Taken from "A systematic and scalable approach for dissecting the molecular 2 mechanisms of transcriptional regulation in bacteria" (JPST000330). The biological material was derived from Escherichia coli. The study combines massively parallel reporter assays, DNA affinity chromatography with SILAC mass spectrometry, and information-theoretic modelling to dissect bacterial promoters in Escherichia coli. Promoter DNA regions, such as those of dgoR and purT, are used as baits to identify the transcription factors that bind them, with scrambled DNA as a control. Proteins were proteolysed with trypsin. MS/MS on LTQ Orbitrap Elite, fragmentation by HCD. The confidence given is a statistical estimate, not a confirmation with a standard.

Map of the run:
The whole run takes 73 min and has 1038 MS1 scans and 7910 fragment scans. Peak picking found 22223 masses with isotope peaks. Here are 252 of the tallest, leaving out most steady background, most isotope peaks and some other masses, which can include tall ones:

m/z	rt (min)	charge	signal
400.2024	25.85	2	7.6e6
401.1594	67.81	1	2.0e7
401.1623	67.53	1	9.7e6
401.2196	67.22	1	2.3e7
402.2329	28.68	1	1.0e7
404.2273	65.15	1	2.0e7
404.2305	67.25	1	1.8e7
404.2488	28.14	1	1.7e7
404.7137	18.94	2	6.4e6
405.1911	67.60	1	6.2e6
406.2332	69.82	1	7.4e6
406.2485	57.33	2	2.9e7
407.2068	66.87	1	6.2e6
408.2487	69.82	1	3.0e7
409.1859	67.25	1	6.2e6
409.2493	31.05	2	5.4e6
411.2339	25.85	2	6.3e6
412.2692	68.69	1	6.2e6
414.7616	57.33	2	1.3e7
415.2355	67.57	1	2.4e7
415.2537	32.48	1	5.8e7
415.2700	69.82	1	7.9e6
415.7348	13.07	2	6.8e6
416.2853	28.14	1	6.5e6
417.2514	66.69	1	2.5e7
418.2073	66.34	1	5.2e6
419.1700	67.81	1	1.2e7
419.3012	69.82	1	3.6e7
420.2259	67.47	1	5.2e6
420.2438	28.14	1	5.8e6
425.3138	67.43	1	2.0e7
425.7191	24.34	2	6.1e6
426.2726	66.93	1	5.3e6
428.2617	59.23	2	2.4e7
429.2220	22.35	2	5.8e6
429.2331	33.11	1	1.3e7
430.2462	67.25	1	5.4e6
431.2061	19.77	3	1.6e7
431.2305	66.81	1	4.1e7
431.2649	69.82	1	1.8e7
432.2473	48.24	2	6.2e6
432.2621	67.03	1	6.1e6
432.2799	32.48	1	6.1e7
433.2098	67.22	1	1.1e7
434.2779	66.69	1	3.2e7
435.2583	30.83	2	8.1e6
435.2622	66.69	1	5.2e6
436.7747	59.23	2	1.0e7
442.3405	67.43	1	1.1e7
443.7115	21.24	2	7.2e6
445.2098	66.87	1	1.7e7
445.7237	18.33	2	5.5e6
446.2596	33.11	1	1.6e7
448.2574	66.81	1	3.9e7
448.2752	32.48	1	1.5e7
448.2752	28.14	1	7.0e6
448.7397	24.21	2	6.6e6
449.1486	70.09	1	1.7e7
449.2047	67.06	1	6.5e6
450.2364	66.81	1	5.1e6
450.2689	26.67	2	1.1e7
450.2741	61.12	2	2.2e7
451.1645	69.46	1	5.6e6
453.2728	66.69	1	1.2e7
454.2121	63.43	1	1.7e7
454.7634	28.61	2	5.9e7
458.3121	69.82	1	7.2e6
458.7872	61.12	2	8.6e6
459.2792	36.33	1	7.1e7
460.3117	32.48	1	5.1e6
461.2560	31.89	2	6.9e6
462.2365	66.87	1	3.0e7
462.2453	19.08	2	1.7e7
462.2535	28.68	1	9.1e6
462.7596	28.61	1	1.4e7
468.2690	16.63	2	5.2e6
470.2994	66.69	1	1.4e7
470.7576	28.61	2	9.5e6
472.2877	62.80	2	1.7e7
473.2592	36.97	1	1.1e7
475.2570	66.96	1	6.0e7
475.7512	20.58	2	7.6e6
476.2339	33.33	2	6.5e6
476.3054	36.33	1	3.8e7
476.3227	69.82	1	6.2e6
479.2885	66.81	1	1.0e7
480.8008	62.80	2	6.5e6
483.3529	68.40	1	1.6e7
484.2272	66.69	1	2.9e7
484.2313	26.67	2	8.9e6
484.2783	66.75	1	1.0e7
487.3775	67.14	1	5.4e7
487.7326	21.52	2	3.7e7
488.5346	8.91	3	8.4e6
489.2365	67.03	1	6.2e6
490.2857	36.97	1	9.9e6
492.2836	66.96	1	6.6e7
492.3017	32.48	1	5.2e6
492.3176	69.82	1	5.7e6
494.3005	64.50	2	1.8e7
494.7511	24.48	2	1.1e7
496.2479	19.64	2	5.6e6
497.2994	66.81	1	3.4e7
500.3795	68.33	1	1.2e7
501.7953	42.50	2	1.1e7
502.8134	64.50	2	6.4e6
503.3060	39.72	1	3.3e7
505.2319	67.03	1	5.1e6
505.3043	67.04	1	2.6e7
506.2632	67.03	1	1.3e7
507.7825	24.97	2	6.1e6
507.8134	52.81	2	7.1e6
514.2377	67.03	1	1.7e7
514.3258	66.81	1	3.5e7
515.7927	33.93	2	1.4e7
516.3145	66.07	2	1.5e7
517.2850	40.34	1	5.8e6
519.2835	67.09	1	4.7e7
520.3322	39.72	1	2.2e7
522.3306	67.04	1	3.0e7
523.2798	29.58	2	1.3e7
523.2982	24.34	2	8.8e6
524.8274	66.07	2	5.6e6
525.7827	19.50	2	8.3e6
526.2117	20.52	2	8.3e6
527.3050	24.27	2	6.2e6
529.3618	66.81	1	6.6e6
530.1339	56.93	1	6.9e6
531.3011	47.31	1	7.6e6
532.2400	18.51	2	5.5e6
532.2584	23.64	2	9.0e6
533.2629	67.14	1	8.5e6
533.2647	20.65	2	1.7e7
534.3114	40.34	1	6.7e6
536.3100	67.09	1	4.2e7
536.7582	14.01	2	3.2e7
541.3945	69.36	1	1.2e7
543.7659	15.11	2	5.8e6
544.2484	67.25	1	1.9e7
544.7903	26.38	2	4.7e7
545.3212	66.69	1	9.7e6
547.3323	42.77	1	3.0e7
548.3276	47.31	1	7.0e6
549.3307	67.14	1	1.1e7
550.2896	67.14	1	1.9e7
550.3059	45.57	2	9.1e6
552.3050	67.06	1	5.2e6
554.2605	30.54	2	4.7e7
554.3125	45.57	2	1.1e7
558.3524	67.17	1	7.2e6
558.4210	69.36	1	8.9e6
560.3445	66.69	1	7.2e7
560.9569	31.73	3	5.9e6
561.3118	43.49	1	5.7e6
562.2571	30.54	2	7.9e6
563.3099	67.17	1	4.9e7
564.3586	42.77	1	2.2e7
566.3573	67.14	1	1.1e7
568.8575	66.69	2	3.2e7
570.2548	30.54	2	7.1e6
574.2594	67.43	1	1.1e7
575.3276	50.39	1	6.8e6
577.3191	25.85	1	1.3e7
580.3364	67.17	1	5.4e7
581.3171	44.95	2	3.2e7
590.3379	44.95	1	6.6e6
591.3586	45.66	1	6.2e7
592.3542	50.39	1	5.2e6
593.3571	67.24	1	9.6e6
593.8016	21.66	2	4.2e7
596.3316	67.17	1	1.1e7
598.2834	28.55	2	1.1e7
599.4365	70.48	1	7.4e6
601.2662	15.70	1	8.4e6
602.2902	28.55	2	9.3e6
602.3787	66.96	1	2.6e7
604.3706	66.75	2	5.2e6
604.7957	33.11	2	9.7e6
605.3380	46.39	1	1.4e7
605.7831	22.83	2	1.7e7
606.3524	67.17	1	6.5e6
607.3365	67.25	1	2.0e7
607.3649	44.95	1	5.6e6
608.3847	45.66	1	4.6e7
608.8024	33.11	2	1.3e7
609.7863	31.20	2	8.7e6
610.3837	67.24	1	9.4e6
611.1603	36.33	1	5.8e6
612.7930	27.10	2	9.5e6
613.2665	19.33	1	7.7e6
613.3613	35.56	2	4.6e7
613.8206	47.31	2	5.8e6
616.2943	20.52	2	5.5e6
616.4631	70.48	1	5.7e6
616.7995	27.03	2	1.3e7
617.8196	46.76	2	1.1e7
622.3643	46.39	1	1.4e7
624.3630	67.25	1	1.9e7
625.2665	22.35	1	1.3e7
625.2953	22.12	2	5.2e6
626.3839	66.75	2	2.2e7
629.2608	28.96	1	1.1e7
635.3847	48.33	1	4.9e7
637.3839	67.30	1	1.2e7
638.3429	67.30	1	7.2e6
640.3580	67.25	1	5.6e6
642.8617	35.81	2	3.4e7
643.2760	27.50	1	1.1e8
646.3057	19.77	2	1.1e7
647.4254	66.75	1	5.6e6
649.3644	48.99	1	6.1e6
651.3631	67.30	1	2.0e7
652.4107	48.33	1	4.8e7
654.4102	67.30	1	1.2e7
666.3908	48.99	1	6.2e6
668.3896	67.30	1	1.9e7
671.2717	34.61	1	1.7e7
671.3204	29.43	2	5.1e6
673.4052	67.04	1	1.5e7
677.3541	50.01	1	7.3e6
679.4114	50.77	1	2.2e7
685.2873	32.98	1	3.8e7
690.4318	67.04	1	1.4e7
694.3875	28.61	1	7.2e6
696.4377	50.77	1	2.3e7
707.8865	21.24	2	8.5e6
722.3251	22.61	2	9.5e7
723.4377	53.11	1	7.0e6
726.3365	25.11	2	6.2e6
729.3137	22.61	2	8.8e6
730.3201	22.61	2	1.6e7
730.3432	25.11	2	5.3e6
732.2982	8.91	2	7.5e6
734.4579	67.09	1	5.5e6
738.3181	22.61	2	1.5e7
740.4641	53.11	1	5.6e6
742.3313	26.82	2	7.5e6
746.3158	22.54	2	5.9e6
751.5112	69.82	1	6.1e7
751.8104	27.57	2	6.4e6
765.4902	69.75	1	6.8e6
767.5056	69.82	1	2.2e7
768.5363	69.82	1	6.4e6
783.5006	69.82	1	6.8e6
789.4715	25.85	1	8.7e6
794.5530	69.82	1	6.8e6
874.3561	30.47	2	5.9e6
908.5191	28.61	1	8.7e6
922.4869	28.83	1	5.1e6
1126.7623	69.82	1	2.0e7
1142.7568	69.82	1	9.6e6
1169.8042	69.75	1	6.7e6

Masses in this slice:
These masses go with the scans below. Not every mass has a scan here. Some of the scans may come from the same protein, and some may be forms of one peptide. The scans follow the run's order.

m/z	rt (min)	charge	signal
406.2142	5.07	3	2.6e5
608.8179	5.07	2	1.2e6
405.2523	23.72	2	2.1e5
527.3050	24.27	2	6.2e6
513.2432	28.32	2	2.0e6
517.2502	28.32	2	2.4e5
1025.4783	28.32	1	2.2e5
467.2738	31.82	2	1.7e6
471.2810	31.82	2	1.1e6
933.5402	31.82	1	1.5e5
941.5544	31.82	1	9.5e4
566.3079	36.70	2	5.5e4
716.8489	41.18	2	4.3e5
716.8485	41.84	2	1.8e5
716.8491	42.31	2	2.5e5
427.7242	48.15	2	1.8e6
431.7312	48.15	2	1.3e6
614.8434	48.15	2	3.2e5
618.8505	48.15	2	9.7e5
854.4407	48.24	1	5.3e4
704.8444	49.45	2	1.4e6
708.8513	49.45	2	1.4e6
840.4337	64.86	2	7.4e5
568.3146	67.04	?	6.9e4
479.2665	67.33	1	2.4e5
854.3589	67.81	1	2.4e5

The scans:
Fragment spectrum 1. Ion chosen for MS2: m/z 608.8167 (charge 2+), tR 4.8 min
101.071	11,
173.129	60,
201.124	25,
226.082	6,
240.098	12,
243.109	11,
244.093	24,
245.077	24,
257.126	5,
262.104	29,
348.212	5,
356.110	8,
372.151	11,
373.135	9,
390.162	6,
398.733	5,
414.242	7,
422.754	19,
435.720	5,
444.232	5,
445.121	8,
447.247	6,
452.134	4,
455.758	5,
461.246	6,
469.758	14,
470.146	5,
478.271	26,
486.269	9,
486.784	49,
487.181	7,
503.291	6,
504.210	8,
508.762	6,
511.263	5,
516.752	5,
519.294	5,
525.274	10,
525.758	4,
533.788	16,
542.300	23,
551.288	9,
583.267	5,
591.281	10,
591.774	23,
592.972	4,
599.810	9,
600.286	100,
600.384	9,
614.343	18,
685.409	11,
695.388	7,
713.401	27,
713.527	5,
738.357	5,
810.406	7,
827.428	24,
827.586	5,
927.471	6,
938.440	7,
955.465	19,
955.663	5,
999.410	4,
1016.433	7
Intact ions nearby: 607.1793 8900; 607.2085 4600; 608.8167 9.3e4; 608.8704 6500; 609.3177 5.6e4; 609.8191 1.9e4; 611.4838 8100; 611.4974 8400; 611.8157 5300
Annotation:
| m/z | ion |
|---|---|
| 262.104 | y2 |
| 390.162 | y3 |
| 504.210 | y4 |
| 508.762 | y8 2+ |
| 201.124 | b2 |
| 486.269 | b4 |
| 414.242 | b7 2+ |
| 478.271 | b8 2+ |
| 542.300 | b9 2+ |
| 244.093 | y2-H2O |
| 245.077 | y2-NH3 |
| 372.151 | y3-H2O |
| 373.135 | y3-NH3 |
| 487.181 | y4-NH3 |
| 435.720 | y7-NH3 2+ |
| 348.212 | b6-H2O 2+ |
| 469.758 | b8-NH3 2+ |
| 533.788 | b9-NH3 2+ |
| 173.129 | a2 |
| 599.810 | parent-H2O 2+ |
| 243.109 | int. NQ |
| 257.126 | int. QQ |
| 101.071 | imm. Q |
Possible identities:
1. SLERKVNQQD: 99%

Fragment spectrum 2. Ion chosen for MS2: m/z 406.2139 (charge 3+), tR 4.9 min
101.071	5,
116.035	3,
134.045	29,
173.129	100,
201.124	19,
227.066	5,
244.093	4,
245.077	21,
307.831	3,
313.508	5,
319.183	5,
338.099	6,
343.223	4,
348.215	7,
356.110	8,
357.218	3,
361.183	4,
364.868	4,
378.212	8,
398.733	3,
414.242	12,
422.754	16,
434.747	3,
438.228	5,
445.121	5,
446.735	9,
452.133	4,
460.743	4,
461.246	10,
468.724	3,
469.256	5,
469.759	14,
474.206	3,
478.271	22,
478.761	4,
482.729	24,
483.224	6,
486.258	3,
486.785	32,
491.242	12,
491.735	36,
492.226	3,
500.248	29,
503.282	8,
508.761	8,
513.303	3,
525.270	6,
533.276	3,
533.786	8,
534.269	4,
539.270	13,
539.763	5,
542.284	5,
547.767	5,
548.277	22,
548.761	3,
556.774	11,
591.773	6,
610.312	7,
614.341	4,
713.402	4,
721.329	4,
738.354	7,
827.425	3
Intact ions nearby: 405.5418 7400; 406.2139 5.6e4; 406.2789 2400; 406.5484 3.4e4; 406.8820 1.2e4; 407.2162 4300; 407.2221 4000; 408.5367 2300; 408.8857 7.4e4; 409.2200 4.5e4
The same neutral mass as scan 1, in a different charge state and at about the same time. The peaks in common include scan 1's b2, b7 2+, b8 2+ and y8 2+.
Annotation:
| m/z | ion |
|---|---|
| 134.045 | y1 |
| 508.761 | y8 2+ |
| 201.124 | b2 |
| 357.218 | b6 2+ |
| 414.242 | b7 2+ |
| 478.271 | b8 2+ |
| 116.035 | y1-H2O |
| 244.093 | y2-H2O |
| 245.077 | y2-NH3 |
| 500.248 | y8-NH3 2+ |
| 348.215 | b6-H2O 2+ |
| 469.759 | b8-NH3 2+ |
| 533.786 | b9-NH3 2+ |
| 173.129 | a2 |
| 101.071 | imm. Q |
Possible identities:
1. SLERKVNQQD: 99%

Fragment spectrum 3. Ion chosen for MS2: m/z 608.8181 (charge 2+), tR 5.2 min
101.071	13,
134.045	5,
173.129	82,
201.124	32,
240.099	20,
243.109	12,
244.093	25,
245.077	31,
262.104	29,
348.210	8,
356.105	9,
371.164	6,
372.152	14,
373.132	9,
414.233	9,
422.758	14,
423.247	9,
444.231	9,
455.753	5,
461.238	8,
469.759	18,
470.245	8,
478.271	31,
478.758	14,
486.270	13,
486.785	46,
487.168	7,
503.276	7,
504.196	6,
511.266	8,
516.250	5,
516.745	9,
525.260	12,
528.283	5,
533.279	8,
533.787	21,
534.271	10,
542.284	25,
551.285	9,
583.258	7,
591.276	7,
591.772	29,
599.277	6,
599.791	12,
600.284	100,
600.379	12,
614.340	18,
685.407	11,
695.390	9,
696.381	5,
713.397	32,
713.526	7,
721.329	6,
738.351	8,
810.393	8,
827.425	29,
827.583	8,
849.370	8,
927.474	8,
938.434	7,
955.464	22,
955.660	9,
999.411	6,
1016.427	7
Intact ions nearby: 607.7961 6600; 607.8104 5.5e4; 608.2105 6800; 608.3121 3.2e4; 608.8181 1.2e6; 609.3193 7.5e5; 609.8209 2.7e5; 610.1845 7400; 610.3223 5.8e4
The same neutral mass as scan 2, at another charge and at about the same time. Recurring here: scan 2's b2, b7 2+, b8 2+ and y1.
Annotation:
| m/z | ion |
|---|---|
| 134.045 | y1 |
| 262.104 | y2 |
| 504.196 | y4 |
| 444.231 | y7 2+ |
| 201.124 | b2 |
| 486.270 | b4 |
| 614.340 | b5 |
| 713.397 | b6 |
| 414.233 | b7 2+ |
| 478.271 | b8 2+ |
| 542.284 | b9 2+ |
| 244.093 | y2-H2O |
| 245.077 | y2-NH3 |
| 372.152 | y3-H2O |
| 373.132 | y3-NH3 |
| 487.168 | y4-NH3 |
| 695.390 | b6-H2O |
| 696.381 | b6-NH3 |
| 348.210 | b6-H2O 2+ |
| 469.759 | b8-NH3 2+ |
| 533.279 | b9-H2O 2+ |
| 533.787 | b9-NH3 2+ |
| 173.129 | a2 |
| 599.791 | parent-H2O 2+ |
| 600.284 | parent-NH3 2+ |
| 243.109 | int. NQ |
| 371.164 | int. NQQ |
| 101.071 | imm. Q |
Possible identities:
1. SLERKVNQQD: 99%

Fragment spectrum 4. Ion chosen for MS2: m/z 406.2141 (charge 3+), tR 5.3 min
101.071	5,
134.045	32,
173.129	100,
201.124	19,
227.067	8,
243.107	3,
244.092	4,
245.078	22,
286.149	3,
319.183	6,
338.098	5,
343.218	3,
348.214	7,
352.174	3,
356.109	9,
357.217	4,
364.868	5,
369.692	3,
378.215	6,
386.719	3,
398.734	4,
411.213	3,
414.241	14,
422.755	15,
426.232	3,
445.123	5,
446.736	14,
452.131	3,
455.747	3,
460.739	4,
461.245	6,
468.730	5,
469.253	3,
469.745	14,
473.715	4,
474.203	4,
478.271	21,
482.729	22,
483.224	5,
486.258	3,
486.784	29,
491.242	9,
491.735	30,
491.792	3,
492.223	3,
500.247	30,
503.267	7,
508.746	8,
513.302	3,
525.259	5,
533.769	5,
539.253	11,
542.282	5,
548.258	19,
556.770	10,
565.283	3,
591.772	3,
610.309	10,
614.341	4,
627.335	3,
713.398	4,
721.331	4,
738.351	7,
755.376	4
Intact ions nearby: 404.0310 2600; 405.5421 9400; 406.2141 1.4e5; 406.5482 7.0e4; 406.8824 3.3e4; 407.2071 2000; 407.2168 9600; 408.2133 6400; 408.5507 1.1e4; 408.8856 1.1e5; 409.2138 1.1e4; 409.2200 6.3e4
The same precursor as scan 2 and at about the same time. Shared peaks include that scan's b2, b6 2+, b7 2+, b8 2+ and y1.
Annotation:
| m/z | ion |
|---|---|
| 134.045 | y1 |
| 508.746 | y8 2+ |
| 565.283 | y9 2+ |
| 201.124 | b2 |
| 486.258 | b4 |
| 614.341 | b5 |
| 713.398 | b6 |
| 357.217 | b6 2+ |
| 414.241 | b7 2+ |
| 478.271 | b8 2+ |
| 542.282 | b9 2+ |
| 244.092 | y2-H2O |
| 245.078 | y2-NH3 |
| 500.247 | y8-NH3 2+ |
| 556.770 | y9-NH3 2+ |
| 469.253 | b4-NH3 |
| 348.214 | b6-H2O 2+ |
| 469.745 | b8-NH3 2+ |
| 533.769 | b9-NH3 2+ |
| 173.129 | a2 |
| 243.107 | int. NQ |
| 286.149 | int. ER |
| 513.302 | int. ERKV |
| 101.071 | imm. Q |
Possible identities:
1. SLERKVNQQD: 99%

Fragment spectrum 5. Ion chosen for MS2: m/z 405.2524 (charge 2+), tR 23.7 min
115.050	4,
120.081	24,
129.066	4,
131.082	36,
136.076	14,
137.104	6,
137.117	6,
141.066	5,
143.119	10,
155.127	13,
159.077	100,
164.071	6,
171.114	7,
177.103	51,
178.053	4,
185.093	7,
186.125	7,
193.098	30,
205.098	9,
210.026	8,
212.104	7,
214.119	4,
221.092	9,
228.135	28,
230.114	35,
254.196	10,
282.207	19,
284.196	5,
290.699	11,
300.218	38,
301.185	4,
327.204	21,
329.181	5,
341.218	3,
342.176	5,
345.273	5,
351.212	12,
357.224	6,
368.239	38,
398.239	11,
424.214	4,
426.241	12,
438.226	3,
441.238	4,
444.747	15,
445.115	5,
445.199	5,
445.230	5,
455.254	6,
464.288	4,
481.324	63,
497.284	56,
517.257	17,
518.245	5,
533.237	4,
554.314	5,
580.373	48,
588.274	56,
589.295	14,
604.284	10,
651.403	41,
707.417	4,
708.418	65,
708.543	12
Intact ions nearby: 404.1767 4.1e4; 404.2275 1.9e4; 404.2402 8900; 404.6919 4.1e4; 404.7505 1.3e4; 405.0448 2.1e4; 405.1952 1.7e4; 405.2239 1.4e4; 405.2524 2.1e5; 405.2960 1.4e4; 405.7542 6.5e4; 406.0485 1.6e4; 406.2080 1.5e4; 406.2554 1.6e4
Annotation:
| m/z | ion |
|---|---|
| 155.127 | y1 |
| 254.196 | y2 |
| 368.239 | y3 |
| 481.324 | y4 |
| 290.699 | y5 2+ |
| 159.077 | b2 |
| 230.114 | b3 |
| 329.181 | b4 |
| 137.117 | y1-H2O |
| 351.212 | y3-NH3 |
| 141.066 | b2-H2O |
| 212.104 | b3-H2O |
| 131.082 | a2 |
| 301.185 | a4 |
| 228.135 | int. GAV |
| 284.196 | int. AVI |
| 327.204 | int. VIN |
| 341.218 | int. GAVI |
| 398.239 | int. AVIN |
Possible identities:
1. TGAVINVK(+8.01): 99%

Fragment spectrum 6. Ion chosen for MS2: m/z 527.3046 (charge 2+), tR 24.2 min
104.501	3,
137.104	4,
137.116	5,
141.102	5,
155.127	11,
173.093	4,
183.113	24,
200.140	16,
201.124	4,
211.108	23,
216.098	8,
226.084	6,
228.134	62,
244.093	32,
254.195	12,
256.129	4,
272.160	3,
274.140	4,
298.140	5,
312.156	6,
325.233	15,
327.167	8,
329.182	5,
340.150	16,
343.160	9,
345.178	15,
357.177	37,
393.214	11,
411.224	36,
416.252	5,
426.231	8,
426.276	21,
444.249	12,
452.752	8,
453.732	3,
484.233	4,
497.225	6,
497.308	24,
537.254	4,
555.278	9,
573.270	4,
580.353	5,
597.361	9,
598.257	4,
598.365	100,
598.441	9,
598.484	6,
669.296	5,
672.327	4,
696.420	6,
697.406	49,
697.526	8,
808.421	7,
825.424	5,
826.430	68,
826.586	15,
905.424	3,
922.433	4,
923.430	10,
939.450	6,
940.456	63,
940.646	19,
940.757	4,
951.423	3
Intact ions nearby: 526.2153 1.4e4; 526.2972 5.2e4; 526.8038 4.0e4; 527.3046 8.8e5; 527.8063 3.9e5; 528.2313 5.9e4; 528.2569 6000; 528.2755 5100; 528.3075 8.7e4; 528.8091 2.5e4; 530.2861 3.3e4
Annotation:
| m/z | ion |
|---|---|
| 155.127 | y1 |
| 254.195 | y2 |
| 325.233 | y3 |
| 426.276 | y4 |
| 598.365 | y6 |
| 228.134 | b2 |
| 357.177 | b3 |
| 137.116 | y1-H2O |
| 580.353 | y6-H2O |
| 211.108 | b2-NH3 |
| 340.150 | b3-NH3 |
| 200.140 | a2 |
| 329.182 | a3 |
| 173.093 | int. TA |
| 183.113 | int. VT-H2O |
| 201.124 | int. VT |
| 216.098 | int. NE-CO |
| 226.084 | int. NE-H2O |
| 244.093 | int. NE |
| 256.129 | int. TAT-H2O |
| 272.160 | int. VTA |
| 274.140 | int. TAT |
| 343.160 | int. NEV |
| 345.178 | int. TATA |
Possible identities:
1. INEVTATAVK(+8.01): 99%

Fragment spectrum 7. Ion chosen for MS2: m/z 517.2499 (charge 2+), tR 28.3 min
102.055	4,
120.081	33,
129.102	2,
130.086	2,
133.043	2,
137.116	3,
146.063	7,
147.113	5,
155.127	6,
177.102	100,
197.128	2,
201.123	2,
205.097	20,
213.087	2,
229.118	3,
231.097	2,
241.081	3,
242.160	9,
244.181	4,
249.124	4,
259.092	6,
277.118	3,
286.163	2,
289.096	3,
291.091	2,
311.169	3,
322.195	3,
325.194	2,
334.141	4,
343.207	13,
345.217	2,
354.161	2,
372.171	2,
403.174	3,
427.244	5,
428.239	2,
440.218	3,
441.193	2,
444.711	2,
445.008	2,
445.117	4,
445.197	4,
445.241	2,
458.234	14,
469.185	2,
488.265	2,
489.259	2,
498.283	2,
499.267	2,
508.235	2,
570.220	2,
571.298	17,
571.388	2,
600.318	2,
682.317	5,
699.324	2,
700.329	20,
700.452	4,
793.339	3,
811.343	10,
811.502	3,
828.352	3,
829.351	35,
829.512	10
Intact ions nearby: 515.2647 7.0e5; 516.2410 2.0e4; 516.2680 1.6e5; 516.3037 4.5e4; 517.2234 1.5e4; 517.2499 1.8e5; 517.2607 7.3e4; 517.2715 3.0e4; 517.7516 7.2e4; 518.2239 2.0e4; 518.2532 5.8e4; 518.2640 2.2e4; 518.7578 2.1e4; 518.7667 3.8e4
Annotation:
| m/z | ion |
|---|---|
| 155.127 | y1 |
| 242.160 | y2 |
| 343.207 | y3 |
| 458.234 | y4 |
| 286.163 | y5 2+ |
| 205.097 | b2 |
| 334.141 | b3 |
| 137.116 | y1-H2O |
| 325.194 | y3-H2O |
| 440.218 | y4-H2O |
| 177.102 | a2 |
| 201.123 | int. LD-CO |
| 229.118 | int. LD |
| 231.097 | int. EE-CO |
| 241.081 | int. EE-H2O |
| 249.124 | int. FE-CO |
| 259.092 | int. EE |
| 277.118 | int. FE |
| 102.055 | imm. E |
| 120.081 | imm. F |
Possible identities:
1. GFEELDTSK(+8.01): 99%

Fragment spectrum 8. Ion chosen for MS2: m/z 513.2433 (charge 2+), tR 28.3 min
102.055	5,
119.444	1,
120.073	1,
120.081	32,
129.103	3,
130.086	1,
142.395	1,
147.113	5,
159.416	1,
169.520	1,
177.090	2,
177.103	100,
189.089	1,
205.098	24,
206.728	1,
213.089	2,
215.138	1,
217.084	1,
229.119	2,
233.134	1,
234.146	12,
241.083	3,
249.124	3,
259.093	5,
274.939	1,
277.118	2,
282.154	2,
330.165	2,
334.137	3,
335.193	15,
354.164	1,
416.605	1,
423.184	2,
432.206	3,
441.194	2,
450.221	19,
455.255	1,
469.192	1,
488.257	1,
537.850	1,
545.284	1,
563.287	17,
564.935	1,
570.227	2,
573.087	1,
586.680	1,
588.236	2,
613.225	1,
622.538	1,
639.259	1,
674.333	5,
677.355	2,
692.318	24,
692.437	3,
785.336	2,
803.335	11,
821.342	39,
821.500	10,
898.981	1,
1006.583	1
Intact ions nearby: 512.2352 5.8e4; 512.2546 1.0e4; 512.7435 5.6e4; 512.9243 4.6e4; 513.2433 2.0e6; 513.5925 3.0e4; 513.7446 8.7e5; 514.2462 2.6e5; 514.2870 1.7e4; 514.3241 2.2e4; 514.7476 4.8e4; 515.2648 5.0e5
Against scan 7, the neutral mass is about 8.01 Da lighter. The peaks in common include scan 7's b2 and b3. Moved by the same mass, divided by the ion's charge: that scan's y1 to 147.113, y2 to 234.146, y3 to 335.193, y4 to 450.221, y5 2+ to 282.154.
Annotation:
| m/z | ion |
|---|---|
| 147.113 | y1 |
| 234.146 | y2 |
| 335.193 | y3 |
| 450.221 | y4 |
| 282.154 | y5 2+ |
| 205.098 | b2 |
| 334.137 | b3 |
| 129.103 | y1-H2O |
| 130.086 | y1-NH3 |
| 432.206 | y4-H2O |
| 674.333 | y6-H2O |
| 177.103 | a2 |
| 189.089 | int. TS |
| 217.084 | int. DT |
| 229.119 | int. LD |
| 241.083 | int. EE-H2O |
| 249.124 | int. FE-CO |
| 259.093 | int. EE |
| 277.118 | int. FE |
| 330.165 | int. LDT |
| 102.055 | imm. E |
| 120.081 | imm. F |
Possible identities:
1. GFEELDTSK: 99%

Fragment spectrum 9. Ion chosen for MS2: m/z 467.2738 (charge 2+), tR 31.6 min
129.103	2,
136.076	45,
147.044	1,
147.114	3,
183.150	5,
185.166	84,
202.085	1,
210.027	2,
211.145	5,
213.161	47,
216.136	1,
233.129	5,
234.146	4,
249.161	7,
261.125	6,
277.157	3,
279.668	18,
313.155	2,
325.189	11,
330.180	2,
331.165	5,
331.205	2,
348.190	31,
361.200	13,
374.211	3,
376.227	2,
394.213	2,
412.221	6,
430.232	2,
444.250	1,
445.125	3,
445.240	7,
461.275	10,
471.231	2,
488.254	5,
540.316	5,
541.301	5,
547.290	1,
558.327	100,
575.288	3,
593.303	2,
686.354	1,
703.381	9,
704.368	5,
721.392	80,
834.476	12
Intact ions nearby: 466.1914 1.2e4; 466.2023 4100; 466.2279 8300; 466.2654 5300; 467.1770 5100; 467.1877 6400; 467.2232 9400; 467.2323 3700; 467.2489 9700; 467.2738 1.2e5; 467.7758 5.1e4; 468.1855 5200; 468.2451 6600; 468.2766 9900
Annotation:
| m/z | ion |
|---|---|
| 147.114 | y1 |
| 234.146 | y2 |
| 348.190 | y3 |
| 461.275 | y4 |
| 558.327 | y5 |
| 279.668 | y5 2+ |
| 721.392 | y6 |
| 361.200 | y6 2+ |
| 834.476 | y7 |
| 213.161 | b2 |
| 376.227 | b3 |
| 129.103 | y1-H2O |
| 216.136 | y2-H2O |
| 330.180 | y3-H2O |
| 331.165 | y3-NH3 |
| 444.250 | y4-NH3 |
| 540.316 | y5-H2O |
| 541.301 | y5-NH3 |
| 703.381 | y6-H2O |
| 704.368 | y6-NH3 |
| 185.166 | a2 |
| 183.150 | int. PI-CO |
| 202.085 | int. NS |
| 211.145 | int. PI |
| 233.129 | int. YP-CO |
| 249.161 | int. LY-CO |
| 261.125 | int. YP |
| 277.157 | int. LY |
| 325.189 | int. PIN |
| 374.211 | int. LYP |
| 412.221 | int. PINS |
| 488.254 | int. YPIN |
| 136.076 | imm. Y |
Possible identities:
1. VLYPINSK: 99%

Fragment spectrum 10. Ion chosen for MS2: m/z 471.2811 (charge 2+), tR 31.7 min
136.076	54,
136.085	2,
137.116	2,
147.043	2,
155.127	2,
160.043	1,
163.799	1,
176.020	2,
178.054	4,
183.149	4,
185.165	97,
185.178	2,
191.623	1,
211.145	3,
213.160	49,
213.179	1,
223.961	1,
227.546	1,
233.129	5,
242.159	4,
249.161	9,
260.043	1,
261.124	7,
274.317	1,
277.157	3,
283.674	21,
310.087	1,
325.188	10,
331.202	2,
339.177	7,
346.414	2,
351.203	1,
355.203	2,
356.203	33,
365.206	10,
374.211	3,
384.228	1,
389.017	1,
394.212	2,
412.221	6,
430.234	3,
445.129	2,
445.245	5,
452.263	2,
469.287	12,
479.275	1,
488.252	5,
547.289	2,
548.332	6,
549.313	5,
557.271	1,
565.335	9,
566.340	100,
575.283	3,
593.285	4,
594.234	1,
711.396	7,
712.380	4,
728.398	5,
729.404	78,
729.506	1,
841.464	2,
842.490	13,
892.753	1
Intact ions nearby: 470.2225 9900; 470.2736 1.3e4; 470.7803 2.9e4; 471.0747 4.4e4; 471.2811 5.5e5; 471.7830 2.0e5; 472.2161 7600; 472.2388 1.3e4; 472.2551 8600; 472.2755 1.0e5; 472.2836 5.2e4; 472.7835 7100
Compared with scan 9, this peptide measures about 8.01 Da heavier. Recurring here: that scan's b2. Moved by the same mass: scan 9's y1 to 155.127, y2 to 242.159, y3 to 356.203, y4 to 469.287, y5 to 566.340.
Annotation:
| m/z | ion |
|---|---|
| 155.127 | y1 |
| 242.159 | y2 |
| 356.203 | y3 |
| 469.287 | y4 |
| 566.340 | y5 |
| 283.674 | y5 2+ |
| 729.404 | y6 |
| 365.206 | y6 2+ |
| 842.490 | y7 |
| 213.160 | b2 |
| 137.116 | y1-H2O |
| 339.177 | y3-NH3 |
| 452.263 | y4-NH3 |
| 548.332 | y5-H2O |
| 549.313 | y5-NH3 |
| 711.396 | y6-H2O |
| 712.380 | y6-NH3 |
| 185.165 | a2 |
| 183.149 | int. PI-CO |
| 211.145 | int. PI |
| 233.129 | int. YP-CO |
| 249.161 | int. LY-CO |
| 261.124 | int. YP |
| 277.157 | int. LY |
| 325.188 | int. PIN |
| 374.211 | int. LYP |
| 412.221 | int. PINS |
| 488.252 | int. YPIN |
| 136.076 | imm. Y |
Possible identities:
1. VLYPINSK(+8.01): 99%

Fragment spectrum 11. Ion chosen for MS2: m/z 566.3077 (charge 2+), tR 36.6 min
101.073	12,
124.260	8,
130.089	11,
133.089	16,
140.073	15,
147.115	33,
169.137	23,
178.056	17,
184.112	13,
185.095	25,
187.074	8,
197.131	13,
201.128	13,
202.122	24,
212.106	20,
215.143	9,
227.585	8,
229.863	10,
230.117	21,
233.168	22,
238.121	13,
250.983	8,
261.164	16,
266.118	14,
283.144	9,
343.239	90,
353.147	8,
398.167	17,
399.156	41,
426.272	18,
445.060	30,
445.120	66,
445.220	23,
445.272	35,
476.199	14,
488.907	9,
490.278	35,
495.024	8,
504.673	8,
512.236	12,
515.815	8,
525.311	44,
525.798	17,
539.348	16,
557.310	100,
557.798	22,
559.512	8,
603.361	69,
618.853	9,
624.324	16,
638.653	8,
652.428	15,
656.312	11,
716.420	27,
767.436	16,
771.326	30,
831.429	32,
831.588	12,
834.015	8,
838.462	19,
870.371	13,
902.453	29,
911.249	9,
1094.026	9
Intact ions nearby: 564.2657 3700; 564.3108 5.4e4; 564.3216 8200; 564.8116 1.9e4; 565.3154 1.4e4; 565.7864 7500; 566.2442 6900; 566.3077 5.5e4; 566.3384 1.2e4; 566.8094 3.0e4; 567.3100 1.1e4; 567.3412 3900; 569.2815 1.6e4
Annotation:
| m/z | ion |
|---|---|
| 147.115 | y1 |
| 343.239 | y3 |
| 490.278 | y4 |
| 603.361 | y5 |
| 230.117 | b2 |
| 130.089 | y1-NH3 |
| 426.272 | y4-CH4SO |
| 212.106 | b2-H2O |
| 283.144 | b3-H2O |
| 398.167 | b4-H2O |
| 399.156 | b4-NH3 |
| 512.236 | b5-NH3 |
| 101.073 | a1 |
| 202.122 | a2 |
| 557.310 | parent-H2O 2+ |
| 557.798 | parent-NH3 2+ |
| 169.137 | int. PV-CO |
| 187.074 | int. AD |
| 197.131 | int. PV |
Possible identities:
1. QTADILM(+15.99)PVK: 99%

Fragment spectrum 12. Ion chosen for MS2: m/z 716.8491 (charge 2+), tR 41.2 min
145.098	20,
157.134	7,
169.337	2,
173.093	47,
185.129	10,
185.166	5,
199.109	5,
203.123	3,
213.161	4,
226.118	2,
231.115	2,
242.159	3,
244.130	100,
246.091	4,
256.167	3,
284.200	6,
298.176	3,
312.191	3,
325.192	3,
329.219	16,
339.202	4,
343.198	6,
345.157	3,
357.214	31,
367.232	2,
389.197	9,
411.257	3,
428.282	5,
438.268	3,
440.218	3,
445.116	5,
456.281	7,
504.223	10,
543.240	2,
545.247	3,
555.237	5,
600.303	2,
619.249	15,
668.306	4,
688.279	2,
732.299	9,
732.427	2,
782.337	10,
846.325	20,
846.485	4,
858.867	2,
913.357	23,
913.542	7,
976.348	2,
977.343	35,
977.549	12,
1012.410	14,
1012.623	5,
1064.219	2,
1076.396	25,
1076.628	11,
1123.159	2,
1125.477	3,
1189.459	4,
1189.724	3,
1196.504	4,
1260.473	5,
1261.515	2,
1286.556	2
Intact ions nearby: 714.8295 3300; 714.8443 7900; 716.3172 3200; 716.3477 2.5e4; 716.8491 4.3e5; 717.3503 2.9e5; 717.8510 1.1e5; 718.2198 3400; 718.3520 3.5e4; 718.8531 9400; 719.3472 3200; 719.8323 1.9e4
Annotation:
| m/z | ion |
|---|---|
| 242.159 | y2 |
| 389.197 | y3 |
| 504.223 | y4 |
| 619.249 | y5 |
| 173.093 | b2 |
| 244.130 | b3 |
| 357.214 | b4 |
| 456.281 | b5 |
| 325.192 | y3-CH4SO |
| 440.218 | y4-CH4SO |
| 226.118 | b3-H2O |
| 339.202 | b4-H2O |
| 438.268 | b5-H2O |
| 145.098 | a2 |
| 329.219 | a4 |
| 428.282 | a5 |
| 157.134 | int. AL-CO |
| 185.129 | int. AL |
| 185.166 | int. LV-CO |
| 203.123 | int. VM-CO |
| 213.161 | int. LV |
| 231.115 | int. VM |
| 246.091 | int. MN |
| 256.167 | int. AAL |
| 284.200 | int. ALV |
| 345.157 | int. VMN |
Possible identities:
1. TAALVMNIDDM(+15.99)SK(+8.01): 99%

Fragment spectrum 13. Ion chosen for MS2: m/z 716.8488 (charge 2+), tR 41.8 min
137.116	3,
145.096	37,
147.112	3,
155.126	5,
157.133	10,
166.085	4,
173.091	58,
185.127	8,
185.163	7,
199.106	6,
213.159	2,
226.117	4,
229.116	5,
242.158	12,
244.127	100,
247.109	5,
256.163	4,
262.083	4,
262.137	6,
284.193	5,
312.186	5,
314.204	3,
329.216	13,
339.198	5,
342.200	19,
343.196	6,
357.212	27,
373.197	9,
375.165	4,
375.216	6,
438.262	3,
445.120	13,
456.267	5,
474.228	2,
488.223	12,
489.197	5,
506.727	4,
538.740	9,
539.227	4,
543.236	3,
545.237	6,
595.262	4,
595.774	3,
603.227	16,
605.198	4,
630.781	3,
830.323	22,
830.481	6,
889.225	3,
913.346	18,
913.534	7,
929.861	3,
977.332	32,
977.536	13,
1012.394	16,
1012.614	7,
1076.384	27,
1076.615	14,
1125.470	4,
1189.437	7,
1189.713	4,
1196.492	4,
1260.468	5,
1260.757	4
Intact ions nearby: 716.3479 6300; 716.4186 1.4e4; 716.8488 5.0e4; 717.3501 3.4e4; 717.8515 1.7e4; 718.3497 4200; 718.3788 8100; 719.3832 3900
Same precursor as scan 12. A modification may sit on another residue here, which would move the fragments between the two sites. The peaks in common include that scan's b2, b3, b4 and y2.
Annotation:
| m/z | ion |
|---|---|
| 155.126 | y1 |
| 242.158 | y2 |
| 373.197 | y3 |
| 488.223 | y4 |
| 538.740 | y9 2+ |
| 173.091 | b2 |
| 244.127 | b3 |
| 357.212 | b4 |
| 137.116 | y1-H2O |
| 226.117 | b3-H2O |
| 339.198 | b4-H2O |
| 145.096 | a2 |
| 329.216 | a4 |
| 157.133 | int. AL-CO |
| 185.127 | int. AL |
| 185.163 | int. LV-CO |
| 213.159 | int. LV |
| 229.116 | int. ID |
| 247.109 | int. VM(+15.99) |
| 256.163 | int. AAL |
| 262.083 | int. M(+15.99)N |
| 284.193 | int. ALV |
| 375.165 | int. M(+15.99)NI |
| 474.228 | int. LVM(+15.99)N |
Possible identities:
1. TAALVM(+15.99)NIDDMSK(+8.01): 99%

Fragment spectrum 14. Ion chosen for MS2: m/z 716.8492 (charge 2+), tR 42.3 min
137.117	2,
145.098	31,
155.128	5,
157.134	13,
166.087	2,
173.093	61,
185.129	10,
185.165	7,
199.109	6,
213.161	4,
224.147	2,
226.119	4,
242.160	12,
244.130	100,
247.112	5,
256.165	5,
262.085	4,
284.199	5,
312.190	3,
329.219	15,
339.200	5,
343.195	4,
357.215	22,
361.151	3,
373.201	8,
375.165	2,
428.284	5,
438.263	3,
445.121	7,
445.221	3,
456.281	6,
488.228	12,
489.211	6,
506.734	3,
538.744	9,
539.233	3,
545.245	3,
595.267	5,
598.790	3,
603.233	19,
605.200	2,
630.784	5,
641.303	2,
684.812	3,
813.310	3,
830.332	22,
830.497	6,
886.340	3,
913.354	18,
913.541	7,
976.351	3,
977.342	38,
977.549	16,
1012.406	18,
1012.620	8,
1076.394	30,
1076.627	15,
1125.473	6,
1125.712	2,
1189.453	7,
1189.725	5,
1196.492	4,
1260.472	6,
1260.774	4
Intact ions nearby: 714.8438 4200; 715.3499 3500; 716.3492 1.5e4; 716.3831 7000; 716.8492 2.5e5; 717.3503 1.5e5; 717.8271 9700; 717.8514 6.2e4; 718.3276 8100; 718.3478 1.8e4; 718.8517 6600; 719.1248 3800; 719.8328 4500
The same precursor as scan 12. A modification may sit on another residue here, which would move the fragments between the two sites. Recurring here: that scan's b2, b3, b4, b5 and y2.
Annotation:
| m/z | ion |
|---|---|
| 155.128 | y1 |
| 242.160 | y2 |
| 373.201 | y3 |
| 488.228 | y4 |
| 489.211 | y8 2+ |
| 538.744 | y9 2+ |
| 173.093 | b2 |
| 244.130 | b3 |
| 357.215 | b4 |
| 456.281 | b5 |
| 137.117 | y1-H2O |
| 224.147 | y2-H2O |
| 226.119 | b3-H2O |
| 339.200 | b4-H2O |
| 145.098 | a2 |
| 329.219 | a4 |
| 428.284 | a5 |
| 157.134 | int. AL-CO |
| 185.129 | int. AL |
| 185.165 | int. LV-CO |
| 213.161 | int. LV |
| 247.112 | int. VM(+15.99) |
| 256.165 | int. AAL |
| 262.085 | int. M(+15.99)N |
| 284.199 | int. ALV |
| 361.151 | int. VM(+15.99)N |
| 375.165 | int. M(+15.99)NI |
Possible identities:
1. TAALVM(+15.99)NIDDMSK(+8.01): 99%

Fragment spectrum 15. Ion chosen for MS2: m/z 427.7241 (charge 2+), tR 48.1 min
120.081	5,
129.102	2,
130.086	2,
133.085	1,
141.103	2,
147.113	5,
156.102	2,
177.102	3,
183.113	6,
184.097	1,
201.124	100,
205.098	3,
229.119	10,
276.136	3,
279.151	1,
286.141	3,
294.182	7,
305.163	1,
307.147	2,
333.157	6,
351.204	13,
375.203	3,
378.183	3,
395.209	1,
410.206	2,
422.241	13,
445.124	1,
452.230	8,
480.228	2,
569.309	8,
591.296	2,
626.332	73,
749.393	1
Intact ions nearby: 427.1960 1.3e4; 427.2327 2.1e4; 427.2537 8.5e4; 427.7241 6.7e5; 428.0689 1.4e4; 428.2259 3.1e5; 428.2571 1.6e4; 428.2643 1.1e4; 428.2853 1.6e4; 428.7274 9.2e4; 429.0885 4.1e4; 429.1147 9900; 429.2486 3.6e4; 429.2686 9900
Annotation:
| m/z | ion |
|---|---|
| 147.113 | y1 |
| 294.182 | y2 |
| 351.204 | y3 |
| 422.241 | y4 |
| 569.309 | y5 |
| 626.332 | y6 |
| 229.119 | b2 |
| 286.141 | b3 |
| 129.102 | y1-H2O |
| 130.086 | y1-NH3 |
| 201.124 | a2 |
| 177.102 | int. GF-CO |
| 205.098 | int. GF |
| 276.136 | int. GFA |
| 333.157 | int. GFAG |
| 120.081 | imm. F |
Possible identities:
1. DLGFAGFK: 99%

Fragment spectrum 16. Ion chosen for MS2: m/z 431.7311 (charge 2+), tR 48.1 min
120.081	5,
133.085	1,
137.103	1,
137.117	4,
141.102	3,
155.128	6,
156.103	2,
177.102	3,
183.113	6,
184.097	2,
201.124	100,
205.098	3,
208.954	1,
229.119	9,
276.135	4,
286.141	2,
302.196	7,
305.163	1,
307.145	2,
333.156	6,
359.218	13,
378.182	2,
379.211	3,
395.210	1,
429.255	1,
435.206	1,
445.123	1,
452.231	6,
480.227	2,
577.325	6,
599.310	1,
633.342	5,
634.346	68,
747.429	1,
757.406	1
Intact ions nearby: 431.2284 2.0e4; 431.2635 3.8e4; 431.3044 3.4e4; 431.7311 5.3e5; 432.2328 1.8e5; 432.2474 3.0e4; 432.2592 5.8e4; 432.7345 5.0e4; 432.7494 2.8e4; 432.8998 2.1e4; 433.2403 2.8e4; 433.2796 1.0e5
Relative to scan 15, this peptide measures about 8.01 Da heavier. Recurring here: scan 15's b2 and b3. Shifted by that mass: that scan's y1 to 155.128, y2 to 302.196, y3 to 359.218, y5 to 577.325, y6 to 634.346.
Annotation:
| m/z | ion |
|---|---|
| 155.128 | y1 |
| 302.196 | y2 |
| 359.218 | y3 |
| 577.325 | y5 |
| 634.346 | y6 |
| 747.429 | y7 |
| 229.119 | b2 |
| 286.141 | b3 |
| 137.117 | y1-H2O |
| 201.124 | a2 |
| 177.102 | int. GF-CO |
| 205.098 | int. GF |
| 276.135 | int. GFA |
| 333.156 | int. GFAG |
| 120.081 | imm. F |
Possible identities:
1. DLGFAGFK(+8.01): 99%

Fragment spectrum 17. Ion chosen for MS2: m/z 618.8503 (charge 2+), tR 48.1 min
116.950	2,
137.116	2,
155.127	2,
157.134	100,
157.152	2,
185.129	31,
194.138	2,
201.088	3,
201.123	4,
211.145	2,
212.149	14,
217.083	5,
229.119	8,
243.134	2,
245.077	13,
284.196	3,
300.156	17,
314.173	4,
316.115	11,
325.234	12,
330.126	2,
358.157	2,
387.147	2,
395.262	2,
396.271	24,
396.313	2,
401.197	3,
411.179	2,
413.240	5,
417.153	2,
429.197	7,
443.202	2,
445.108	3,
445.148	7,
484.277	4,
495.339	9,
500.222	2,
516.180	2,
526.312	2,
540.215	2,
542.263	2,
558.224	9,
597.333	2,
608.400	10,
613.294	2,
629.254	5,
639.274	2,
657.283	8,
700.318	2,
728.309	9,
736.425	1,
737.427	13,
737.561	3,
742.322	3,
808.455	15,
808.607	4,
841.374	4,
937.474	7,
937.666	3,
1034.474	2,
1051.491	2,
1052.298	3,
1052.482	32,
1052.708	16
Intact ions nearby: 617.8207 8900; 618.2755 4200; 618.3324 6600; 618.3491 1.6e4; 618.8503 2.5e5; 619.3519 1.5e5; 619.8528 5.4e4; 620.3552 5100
Annotation:
| m/z | ion |
|---|---|
| 155.127 | y1 |
| 212.149 | y2 |
| 325.234 | y3 |
| 396.271 | y4 |
| 495.339 | y5 |
| 185.129 | b2 |
| 300.156 | b3 |
| 429.197 | b4 |
| 137.116 | y1-H2O |
| 194.138 | y2-H2O |
| 157.134 | a2 |
| 201.088 | int. EA |
| 201.123 | int. ID-CO |
| 217.083 | int. DE-CO |
| 229.119 | int. ID |
| 243.134 | int. EL |
| 245.077 | int. DE |
| 284.196 | int. LVA |
| 314.173 | int. AEL |
| 316.115 | int. DEA |
| 330.126 | int. EAE |
| 358.157 | int. IDE |
| 413.240 | int. AELV |
Possible identities:
1. AIDEAELVALGK(+8.01): 99%

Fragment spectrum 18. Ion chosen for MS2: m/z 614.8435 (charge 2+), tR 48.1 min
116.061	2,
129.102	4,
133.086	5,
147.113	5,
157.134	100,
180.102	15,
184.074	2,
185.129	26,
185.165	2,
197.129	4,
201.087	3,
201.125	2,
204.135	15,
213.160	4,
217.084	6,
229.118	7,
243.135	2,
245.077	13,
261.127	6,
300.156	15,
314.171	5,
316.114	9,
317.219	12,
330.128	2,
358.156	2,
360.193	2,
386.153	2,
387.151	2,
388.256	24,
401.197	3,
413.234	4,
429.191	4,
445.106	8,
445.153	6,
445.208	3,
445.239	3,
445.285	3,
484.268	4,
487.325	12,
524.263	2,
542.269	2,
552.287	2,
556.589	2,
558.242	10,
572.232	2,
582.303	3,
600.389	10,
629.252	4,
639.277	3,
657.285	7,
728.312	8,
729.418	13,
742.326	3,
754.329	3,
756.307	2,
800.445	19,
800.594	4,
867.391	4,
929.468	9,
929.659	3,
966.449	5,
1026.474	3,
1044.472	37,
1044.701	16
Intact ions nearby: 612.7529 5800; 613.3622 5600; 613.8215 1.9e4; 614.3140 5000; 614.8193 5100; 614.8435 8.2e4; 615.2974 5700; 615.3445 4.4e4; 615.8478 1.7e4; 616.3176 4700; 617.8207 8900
Relative to scan 17, the neutral mass is about 8.01 Da lighter. Shared peaks include that scan's b2 and b3. Moved by the same mass: scan 17's y1 to 147.113, y2 to 204.135, y3 to 317.219, y4 to 388.256, y5 to 487.325.
Annotation:
| m/z | ion |
|---|---|
| 147.113 | y1 |
| 204.135 | y2 |
| 317.219 | y3 |
| 388.256 | y4 |
| 487.325 | y5 |
| 185.129 | b2 |
| 300.156 | b3 |
| 129.102 | y1-H2O |
| 157.134 | a2 |
| 185.165 | int. LV-CO |
| 201.087 | int. EA |
| 201.125 | int. ID-CO |
| 213.160 | int. LV |
| 217.084 | int. DE-CO |
| 229.118 | int. ID |
| 243.135 | int. EL |
| 245.077 | int. DE |
| 314.171 | int. AEL |
| 316.114 | int. DEA |
| 330.128 | int. EAE |
| 358.156 | int. IDE |
| 413.234 | int. AELV |
| 445.153 | int. DEAE |
Possible identities:
1. AIDEAELVALGK: 99%

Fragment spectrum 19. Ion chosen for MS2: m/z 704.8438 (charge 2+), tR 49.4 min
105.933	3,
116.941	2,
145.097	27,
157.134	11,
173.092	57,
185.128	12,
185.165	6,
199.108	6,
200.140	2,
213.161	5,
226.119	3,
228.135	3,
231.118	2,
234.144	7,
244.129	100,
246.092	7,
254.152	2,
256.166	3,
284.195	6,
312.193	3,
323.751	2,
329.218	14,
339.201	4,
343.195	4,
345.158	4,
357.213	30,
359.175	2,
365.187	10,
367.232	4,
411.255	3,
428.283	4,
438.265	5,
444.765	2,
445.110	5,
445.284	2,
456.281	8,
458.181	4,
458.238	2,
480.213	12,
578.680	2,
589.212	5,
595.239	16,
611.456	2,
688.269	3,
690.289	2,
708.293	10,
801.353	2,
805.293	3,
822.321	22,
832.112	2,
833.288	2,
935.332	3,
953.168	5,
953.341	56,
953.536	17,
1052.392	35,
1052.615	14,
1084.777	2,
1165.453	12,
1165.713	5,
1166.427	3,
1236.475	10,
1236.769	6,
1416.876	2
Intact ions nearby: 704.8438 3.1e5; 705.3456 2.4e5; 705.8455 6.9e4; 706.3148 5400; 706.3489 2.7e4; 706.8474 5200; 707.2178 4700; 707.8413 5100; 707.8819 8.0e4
Relative to scan 13, the neutral mass is about 24.01 Da lighter. The peaks in common include that scan's b2, b3 and b4.
Annotation:
| m/z | ion |
|---|---|
| 234.144 | y2 |
| 365.187 | y3 |
| 480.213 | y4 |
| 595.239 | y5 |
| 173.092 | b2 |
| 244.129 | b3 |
| 357.213 | b4 |
| 456.281 | b5 |
| 226.119 | b3-H2O |
| 339.201 | b4-H2O |
| 145.097 | a2 |
| 329.218 | a4 |
| 428.283 | a5 |
| 157.134 | int. AL-CO |
| 185.128 | int. AL |
| 185.165 | int. LV-CO |
| 200.140 | int. NI-CO |
| 213.161 | int. LV |
| 228.135 | int. NI |
| 231.118 | int. VM |
| 246.092 | int. MN |
| 256.166 | int. AAL |
| 284.195 | int. ALV |
| 345.158 | int. VMN |
| 359.175 | int. MNI |
| 458.238 | int. LVMN |
Possible identities:
1. TAALVMNIDDMSK: 99%

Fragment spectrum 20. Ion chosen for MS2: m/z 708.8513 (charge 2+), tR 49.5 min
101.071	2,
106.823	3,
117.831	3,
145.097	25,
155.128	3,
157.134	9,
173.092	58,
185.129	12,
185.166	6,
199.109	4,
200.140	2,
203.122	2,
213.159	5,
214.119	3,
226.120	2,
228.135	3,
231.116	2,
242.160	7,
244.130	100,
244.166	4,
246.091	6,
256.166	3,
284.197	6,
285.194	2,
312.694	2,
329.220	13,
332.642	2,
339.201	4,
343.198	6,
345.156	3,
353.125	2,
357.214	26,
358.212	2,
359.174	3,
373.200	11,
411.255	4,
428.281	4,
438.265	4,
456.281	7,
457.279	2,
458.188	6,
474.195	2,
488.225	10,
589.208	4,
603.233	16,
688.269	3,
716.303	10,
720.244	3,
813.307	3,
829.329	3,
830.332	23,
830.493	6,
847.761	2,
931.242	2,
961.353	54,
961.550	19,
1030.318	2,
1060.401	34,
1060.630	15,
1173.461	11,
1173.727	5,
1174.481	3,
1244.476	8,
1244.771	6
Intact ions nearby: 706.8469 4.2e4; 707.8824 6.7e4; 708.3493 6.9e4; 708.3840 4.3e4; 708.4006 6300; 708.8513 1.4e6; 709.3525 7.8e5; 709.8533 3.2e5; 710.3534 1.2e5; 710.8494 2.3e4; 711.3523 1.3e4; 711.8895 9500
Compared with scan 19, the neutral mass is about 8.02 Da heavier. Shared peaks include that scan's b2, b3, b4 and b5. Shifted by that mass: scan 19's y2 to 242.160, y3 to 373.200, y4 to 488.225.
Annotation:
| m/z | ion |
|---|---|
| 155.128 | y1 |
| 242.160 | y2 |
| 373.200 | y3 |
| 488.225 | y4 |
| 173.092 | b2 |
| 244.130 | b3 |
| 357.214 | b4 |
| 456.281 | b5 |
| 226.120 | b3-H2O |
| 339.201 | b4-H2O |
| 145.097 | a2 |
| 329.220 | a4 |
| 428.281 | a5 |
| 157.134 | int. AL-CO |
| 185.129 | int. AL |
| 185.166 | int. LV-CO |
| 200.140 | int. NI-CO |
| 203.122 | int. VM-CO |
| 213.159 | int. LV |
| 228.135 | int. NI |
| 231.116 | int. VM |
| 246.091 | int. MN |
| 256.166 | int. AAL |
| 284.197 | int. ALV |
| 345.156 | int. VMN |
| 359.174 | int. MNI |
| 458.188 | int. NIDD |
| 474.195 | int. MNID |
| 358.212 | b4 isotope |
| 457.279 | b5 isotope |
Possible identities:
1. TAALVMNIDDMSK(+8.01): 99%

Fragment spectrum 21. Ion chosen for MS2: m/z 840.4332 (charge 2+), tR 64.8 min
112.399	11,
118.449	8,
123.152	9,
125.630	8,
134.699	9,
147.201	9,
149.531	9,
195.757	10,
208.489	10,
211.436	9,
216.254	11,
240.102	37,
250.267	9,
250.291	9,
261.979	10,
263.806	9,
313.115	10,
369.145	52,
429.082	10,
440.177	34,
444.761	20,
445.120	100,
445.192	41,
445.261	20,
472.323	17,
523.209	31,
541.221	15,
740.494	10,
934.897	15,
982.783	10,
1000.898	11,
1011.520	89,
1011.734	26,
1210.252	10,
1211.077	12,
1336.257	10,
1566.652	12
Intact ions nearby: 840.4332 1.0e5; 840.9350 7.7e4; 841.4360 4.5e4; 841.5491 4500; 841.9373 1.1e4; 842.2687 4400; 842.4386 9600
Annotation:
| m/z | ion |
|---|---|
| 472.323 | y4 |
| 240.102 | b2 |
| 369.145 | b3 |
| 440.177 | b4 |
| 541.221 | b5 |
| 523.209 | b5-H2O |
Possible identities:
1. (-17.03)-QQEATQPDDVIRIAL: 90%

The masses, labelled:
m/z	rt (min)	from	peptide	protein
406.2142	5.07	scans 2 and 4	SLERKVNQQD	lpxD
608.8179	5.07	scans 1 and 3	SLERKVNQQD	lpxD
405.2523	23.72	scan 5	TGAVINVK(+8.01)	kdsA
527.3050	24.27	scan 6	INEVTATAVK(+8.01)	mdoG
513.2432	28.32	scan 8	GFEELDTSK	kdsA
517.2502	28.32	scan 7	GFEELDTSK(+8.01)	kdsA
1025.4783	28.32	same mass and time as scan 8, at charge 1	GFEELDTSK	kdsA
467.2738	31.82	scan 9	VLYPINSK	mdoG
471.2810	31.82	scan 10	VLYPINSK(+8.01)	mdoG
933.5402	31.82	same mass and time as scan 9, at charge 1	VLYPINSK	mdoG
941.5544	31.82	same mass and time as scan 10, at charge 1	VLYPINSK(+8.01)	mdoG
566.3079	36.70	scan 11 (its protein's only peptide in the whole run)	QTADILM(+15.99)PVK	pdeL (rests on one peptide)
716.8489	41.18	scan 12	TAALVMNIDDM(+15.99)SK(+8.01)	lpxD
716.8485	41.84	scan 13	TAALVM(+15.99)NIDDMSK(+8.01)	lpxD
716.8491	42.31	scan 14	TAALVM(+15.99)NIDDMSK(+8.01)	lpxD
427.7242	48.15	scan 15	DLGFAGFK	mdoG
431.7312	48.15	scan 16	DLGFAGFK(+8.01)	mdoG
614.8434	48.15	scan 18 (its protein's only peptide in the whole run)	AIDEAELVALGK	selA (rests on one peptide)
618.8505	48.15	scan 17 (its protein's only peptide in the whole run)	AIDEAELVALGK(+8.01)	selA (rests on one peptide)
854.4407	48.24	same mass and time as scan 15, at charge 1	DLGFAGFK	mdoG
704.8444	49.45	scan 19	TAALVMNIDDMSK	lpxD
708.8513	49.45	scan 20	TAALVMNIDDMSK(+8.01)	lpxD
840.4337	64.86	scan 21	(-17.03)-QQEATQPDDVIRIAL	yncE
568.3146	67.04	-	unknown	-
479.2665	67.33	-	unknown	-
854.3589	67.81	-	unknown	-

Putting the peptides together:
- Scans 1, 2, 3, 4, 12, 13, 14, 19 and 20: 2 peptides of UDP-3-O-(3-hydroxymyristoyl)glucosamine N-acyltransferase (lpxD, P65323). These scans cover residues 316-328 and 332-341 of its 341 residues.
- Scans 5, 7 and 8: 2 peptides of 2-dehydro-3-deoxyphosphooctonate aldolase (kdsA, Q8XDE7). These scans cover residues 131-138 and 276-284 of its 284 residues.
- Scans 6, 9, 10, 15 and 16: 3 peptides of Glucans biosynthesis protein G (mdoG, P67556). These scans cover residues 95-104 and 127-142 of its 511 residues.